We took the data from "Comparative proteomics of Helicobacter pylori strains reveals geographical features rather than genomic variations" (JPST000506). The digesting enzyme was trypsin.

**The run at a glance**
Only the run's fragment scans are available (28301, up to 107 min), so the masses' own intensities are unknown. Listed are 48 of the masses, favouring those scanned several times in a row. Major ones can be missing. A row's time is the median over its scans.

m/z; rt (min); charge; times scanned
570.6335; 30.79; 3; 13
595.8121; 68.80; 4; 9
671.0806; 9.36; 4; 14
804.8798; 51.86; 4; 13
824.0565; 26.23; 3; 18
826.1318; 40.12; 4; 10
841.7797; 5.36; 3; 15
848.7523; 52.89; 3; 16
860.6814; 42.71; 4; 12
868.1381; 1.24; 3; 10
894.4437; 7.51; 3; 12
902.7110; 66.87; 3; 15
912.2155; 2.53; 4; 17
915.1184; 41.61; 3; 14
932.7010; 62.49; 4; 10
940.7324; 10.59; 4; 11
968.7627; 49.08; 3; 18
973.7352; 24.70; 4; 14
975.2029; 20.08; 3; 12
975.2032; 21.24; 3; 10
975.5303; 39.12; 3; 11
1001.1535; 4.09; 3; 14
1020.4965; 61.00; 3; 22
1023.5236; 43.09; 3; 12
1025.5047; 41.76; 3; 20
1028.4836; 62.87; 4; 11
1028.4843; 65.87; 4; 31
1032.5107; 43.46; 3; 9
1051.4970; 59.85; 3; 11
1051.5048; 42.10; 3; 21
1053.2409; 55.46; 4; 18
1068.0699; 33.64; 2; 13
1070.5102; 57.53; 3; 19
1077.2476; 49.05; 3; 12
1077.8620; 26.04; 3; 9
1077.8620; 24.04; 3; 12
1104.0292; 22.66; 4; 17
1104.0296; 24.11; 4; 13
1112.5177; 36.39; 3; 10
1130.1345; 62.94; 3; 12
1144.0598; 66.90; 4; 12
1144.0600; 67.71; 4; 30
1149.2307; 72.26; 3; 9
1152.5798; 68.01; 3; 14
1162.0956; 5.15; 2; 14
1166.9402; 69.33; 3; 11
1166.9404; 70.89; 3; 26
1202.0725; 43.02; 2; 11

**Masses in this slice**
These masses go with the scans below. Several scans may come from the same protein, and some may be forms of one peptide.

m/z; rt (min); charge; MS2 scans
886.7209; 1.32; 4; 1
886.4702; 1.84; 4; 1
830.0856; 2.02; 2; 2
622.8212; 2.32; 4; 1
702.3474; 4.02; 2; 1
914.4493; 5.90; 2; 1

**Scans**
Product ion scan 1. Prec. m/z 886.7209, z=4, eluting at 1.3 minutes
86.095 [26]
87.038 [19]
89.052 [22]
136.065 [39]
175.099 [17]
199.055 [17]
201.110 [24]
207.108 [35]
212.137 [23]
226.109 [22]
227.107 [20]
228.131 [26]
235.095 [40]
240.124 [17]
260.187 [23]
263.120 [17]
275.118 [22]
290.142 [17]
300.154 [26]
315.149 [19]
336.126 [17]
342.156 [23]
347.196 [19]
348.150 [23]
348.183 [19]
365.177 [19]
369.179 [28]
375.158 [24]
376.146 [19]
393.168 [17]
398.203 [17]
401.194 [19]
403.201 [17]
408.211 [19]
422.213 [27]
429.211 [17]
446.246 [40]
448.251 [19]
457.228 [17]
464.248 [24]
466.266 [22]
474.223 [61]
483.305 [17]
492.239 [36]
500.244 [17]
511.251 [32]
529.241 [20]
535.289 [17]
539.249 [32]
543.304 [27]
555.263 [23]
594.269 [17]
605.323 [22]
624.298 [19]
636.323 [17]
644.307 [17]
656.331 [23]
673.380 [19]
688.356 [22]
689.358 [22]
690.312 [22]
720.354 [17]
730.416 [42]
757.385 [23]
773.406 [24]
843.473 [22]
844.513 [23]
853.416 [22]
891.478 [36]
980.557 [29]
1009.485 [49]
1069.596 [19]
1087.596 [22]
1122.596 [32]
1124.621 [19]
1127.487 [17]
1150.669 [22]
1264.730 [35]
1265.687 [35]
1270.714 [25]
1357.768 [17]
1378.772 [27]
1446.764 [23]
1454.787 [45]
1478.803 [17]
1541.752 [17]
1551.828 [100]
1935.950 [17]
Call: AYASVITTSDVAVQSGSLSNLTLN[+0.9840]GIHLGNIADIK
Conf.: 0.80
Alternative assignments: none
From: Flagellin A (flaA, P0A0S1), if the peptide is right
Fragment assignments:
- 86.095: L/I immonium
- 464.248: a5
- 492.239: b5
- 605.323: b6
- 673.380: y6
- 688.356: b7-H2O
- 730.416: y7
- 980.557: y9
- 1009.485: b10
- 1069.596: y21++
- 1124.621: y22-H2O++
- 1150.669: y11
- 1265.687: y12
- 1378.772: y13

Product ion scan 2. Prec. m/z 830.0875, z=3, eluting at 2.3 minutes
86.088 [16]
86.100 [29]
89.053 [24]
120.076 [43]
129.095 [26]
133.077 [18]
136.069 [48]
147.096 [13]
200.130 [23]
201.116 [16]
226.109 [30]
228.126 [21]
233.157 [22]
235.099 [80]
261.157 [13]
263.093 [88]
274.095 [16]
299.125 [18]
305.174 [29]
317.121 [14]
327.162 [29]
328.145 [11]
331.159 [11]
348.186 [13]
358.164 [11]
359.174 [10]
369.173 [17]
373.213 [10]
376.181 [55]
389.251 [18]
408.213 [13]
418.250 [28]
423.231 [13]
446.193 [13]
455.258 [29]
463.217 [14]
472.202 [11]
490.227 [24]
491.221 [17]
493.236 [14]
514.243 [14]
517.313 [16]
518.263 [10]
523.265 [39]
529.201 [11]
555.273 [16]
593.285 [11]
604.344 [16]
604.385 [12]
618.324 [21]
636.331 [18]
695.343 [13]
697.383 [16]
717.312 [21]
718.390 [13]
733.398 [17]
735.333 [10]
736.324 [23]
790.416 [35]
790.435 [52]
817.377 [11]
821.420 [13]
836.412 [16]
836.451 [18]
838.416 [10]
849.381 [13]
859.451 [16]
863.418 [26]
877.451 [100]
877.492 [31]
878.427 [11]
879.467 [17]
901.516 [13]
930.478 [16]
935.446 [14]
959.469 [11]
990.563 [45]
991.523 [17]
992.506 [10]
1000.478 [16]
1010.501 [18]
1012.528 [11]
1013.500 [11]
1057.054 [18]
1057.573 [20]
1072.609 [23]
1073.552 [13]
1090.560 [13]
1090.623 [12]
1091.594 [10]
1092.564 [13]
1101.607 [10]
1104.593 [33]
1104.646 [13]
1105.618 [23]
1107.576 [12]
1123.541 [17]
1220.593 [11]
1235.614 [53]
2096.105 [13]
Call: DFIFLKPQTYMNLSGESVLSAK
Conf.: 0.90
Alternative assignments: none
From: Peptidyl-tRNA hydrolase (pth, A0ABD7CEN5)
Fragment assignments:
- 348.186: a3
- 359.174: int. MNL
- 376.181: b3
- 455.258: int. KPQT
- 490.227: int. PQTY
- 523.265: b4
- 618.324: y12++
- 636.331: b5
- 733.398: y7
- 790.435: y8
- 859.451: y9-H2O
- 877.451: y9
- 878.427: b15++
- 990.563: y10
- 1057.054: y19++
- 1073.552: b9-NH3
- 1092.564: b19++
- 1104.593: y11
- 1235.614: y12
- 2096.105: y19-NH3

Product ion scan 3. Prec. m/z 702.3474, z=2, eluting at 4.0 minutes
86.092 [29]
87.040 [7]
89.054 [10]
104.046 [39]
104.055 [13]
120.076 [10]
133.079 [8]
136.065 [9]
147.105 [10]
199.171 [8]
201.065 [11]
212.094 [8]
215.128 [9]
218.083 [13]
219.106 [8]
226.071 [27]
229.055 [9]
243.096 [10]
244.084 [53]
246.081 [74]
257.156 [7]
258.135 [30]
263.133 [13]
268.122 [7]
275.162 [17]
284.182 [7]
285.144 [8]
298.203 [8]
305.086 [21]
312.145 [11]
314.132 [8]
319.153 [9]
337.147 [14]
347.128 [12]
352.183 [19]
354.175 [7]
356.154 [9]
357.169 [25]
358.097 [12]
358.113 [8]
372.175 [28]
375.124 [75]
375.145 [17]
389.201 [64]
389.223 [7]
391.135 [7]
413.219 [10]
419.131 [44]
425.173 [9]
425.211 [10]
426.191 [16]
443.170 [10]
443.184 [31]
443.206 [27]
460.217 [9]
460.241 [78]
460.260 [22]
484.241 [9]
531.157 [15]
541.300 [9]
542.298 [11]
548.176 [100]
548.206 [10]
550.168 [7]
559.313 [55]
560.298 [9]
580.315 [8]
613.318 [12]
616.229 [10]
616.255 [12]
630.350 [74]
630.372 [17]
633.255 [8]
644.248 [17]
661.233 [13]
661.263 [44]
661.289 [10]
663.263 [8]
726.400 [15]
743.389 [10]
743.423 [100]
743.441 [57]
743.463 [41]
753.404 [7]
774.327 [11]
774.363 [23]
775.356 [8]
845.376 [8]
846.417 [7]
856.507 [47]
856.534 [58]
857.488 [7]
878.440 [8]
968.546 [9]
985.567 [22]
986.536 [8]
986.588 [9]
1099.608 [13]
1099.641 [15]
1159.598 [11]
Call: [+42.0106]-MMNEIIAVANQK
Conf.: 0.99
Alternative assignments: none
From: ParA family protein (F7218_06270, A0A1Q2PBS4)
Fragment assignments:
- 104.055: M immonium
- 460.260: y4
- 531.157: b4-NH3
- 541.300: y10-H2O++
- 542.298: y5-NH3
- 548.176: b4
- 559.313: y5
- 630.350: y6
- 644.248: b5-NH3
- 661.263: b5
- 743.441: y7
- 774.363: b6
- 845.376: b7
- 856.534: y8
- 968.546: y9-NH3
- 985.567: y9
- 1099.608: y10

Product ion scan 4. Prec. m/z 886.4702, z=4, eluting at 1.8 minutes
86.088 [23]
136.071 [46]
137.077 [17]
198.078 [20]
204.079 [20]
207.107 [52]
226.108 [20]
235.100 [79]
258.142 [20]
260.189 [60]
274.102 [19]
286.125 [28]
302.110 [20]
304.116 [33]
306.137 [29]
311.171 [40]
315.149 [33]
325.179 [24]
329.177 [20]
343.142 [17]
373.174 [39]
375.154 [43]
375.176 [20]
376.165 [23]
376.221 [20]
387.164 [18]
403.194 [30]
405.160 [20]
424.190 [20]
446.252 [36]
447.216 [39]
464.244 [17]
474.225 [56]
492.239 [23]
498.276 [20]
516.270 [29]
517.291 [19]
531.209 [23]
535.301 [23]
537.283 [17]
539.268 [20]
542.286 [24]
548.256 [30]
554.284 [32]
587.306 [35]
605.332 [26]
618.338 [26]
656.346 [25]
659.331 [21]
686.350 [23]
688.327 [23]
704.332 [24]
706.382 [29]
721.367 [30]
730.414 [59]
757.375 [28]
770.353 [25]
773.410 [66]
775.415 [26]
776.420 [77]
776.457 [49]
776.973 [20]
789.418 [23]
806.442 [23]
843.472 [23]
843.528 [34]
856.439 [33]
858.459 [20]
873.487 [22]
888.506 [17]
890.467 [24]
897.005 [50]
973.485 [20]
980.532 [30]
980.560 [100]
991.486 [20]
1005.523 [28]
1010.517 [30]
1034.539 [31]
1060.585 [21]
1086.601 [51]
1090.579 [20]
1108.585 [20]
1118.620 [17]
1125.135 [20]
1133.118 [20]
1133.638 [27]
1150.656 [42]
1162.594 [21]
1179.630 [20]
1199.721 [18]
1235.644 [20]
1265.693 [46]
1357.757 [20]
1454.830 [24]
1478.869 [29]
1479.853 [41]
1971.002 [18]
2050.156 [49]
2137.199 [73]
Call: AYASVITTSDVAVQSGSLSNLTLNGIHLGNIADIK
Conf.: 0.90
Alternative assignments: none
From: Flagellin A (flaA, P0A0S1)
Fragment assignments:
- 375.176: b4-H2O
- 605.332: b6
- 706.382: b7
- 730.414: y7
- 789.418: b8-H2O
- 888.506: y17-NH3++
- 897.005: y17++
- 980.560: y9
- 991.486: b10-H2O
- 1060.585: y21-NH3++
- 1133.118: y22++
- 1133.638: y11-NH3
- 1150.656: y11
- 2050.156: y20
- 2137.199: y21

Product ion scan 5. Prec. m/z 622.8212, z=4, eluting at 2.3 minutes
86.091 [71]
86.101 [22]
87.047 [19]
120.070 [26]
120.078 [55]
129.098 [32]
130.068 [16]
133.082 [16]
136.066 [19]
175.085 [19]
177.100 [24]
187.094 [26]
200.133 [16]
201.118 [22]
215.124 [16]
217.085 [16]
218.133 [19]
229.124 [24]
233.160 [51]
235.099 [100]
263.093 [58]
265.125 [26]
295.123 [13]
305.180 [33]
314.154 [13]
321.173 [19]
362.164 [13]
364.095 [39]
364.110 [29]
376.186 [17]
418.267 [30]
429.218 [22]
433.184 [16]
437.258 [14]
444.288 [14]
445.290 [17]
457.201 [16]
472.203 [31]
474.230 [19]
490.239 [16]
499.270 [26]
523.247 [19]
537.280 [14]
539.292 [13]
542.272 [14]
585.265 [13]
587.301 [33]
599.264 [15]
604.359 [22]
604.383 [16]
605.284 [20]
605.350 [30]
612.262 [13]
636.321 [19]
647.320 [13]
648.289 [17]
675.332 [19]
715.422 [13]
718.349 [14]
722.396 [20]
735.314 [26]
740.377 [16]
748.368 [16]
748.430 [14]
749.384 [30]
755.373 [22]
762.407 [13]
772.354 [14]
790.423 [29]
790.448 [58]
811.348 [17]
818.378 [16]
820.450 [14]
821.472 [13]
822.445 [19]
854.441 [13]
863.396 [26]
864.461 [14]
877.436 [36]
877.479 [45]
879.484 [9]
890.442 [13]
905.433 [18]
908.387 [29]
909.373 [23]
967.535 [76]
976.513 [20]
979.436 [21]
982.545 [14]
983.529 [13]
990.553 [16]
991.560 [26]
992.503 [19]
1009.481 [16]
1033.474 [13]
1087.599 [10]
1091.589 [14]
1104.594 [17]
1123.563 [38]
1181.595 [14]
The same neutral mass as scan 2, at another charge and at about the same time. The peaks in common include that scan's b3, y8, y10 and y11.
Call: DFIFLKPQTYMNLSGESVLSAK
Conf.: 0.90
Alternative assignments: none
From: Peptidyl-tRNA hydrolase (pth, A0ABD7CEN5)
Fragment assignments:
- 120.078: F immonium
- 305.180: y3
- 376.186: b3
- 418.267: y4
- 523.247: b4
- 537.280: b9-NH3++
- 604.359: y6
- 790.423: y8
- 877.479: y9
- 983.529: y18++
- 990.553: y10
- 1104.594: y11

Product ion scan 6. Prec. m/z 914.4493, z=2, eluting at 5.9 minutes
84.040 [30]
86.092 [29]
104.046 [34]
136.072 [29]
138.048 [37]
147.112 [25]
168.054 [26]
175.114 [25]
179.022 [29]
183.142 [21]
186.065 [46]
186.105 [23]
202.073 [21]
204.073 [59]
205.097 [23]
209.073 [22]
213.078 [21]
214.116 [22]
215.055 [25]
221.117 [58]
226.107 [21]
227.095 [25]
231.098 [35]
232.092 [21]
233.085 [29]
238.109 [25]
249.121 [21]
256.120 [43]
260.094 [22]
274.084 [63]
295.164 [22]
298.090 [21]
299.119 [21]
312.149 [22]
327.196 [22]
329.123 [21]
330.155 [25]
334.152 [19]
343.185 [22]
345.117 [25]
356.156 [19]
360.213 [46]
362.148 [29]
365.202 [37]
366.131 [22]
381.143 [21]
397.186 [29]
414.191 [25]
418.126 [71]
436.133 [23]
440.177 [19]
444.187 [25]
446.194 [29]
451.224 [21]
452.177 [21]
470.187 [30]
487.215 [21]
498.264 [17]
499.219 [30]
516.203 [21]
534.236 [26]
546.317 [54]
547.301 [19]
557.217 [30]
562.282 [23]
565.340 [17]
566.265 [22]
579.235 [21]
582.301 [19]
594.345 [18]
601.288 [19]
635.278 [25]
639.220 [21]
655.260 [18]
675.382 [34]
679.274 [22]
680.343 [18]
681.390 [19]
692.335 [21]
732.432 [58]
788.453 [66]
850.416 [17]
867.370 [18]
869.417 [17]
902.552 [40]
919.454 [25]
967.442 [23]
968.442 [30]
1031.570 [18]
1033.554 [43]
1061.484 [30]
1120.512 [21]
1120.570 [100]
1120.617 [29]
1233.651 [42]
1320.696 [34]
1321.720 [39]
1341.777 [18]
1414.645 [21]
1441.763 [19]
Call: FTMQSISNMLESVNVK
Conf.: 0.90
Alternative assignments: none
From: Flagellar P-ring protein (flgI, A0AAE7PE98)
Fragment assignments:
- 147.112: y1
- 249.121: b2
- 362.148: b3-H2O
- 546.317: y5
- 788.453: y7
- 1033.554: y9
- 1120.570: y10
- 1233.651: y11
- 1320.696: y12

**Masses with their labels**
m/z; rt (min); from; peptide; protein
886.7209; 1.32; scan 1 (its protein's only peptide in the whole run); AYASVITTSDVAVQSGSLSNLTLN[+0.9840]GIHLGNIADIK (uncertain); flaA, if the peptide is right (rests on one peptide)
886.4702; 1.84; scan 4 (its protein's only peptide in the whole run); AYASVITTSDVAVQSGSLSNLTLNGIHLGNIADIK; flaA (rests on one peptide)
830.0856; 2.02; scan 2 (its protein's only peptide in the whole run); DFIFLKPQTYMNLSGESVLSAK; pth (rests on one peptide)
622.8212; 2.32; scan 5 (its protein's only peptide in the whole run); DFIFLKPQTYMNLSGESVLSAK; pth (rests on one peptide)
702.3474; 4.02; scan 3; [+42.0106]-MMNEIIAVANQK; ParA family protein (A0A1Q2PBS4)
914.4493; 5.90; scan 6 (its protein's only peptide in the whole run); FTMQSISNMLESVNVK; flgI (rests on one peptide)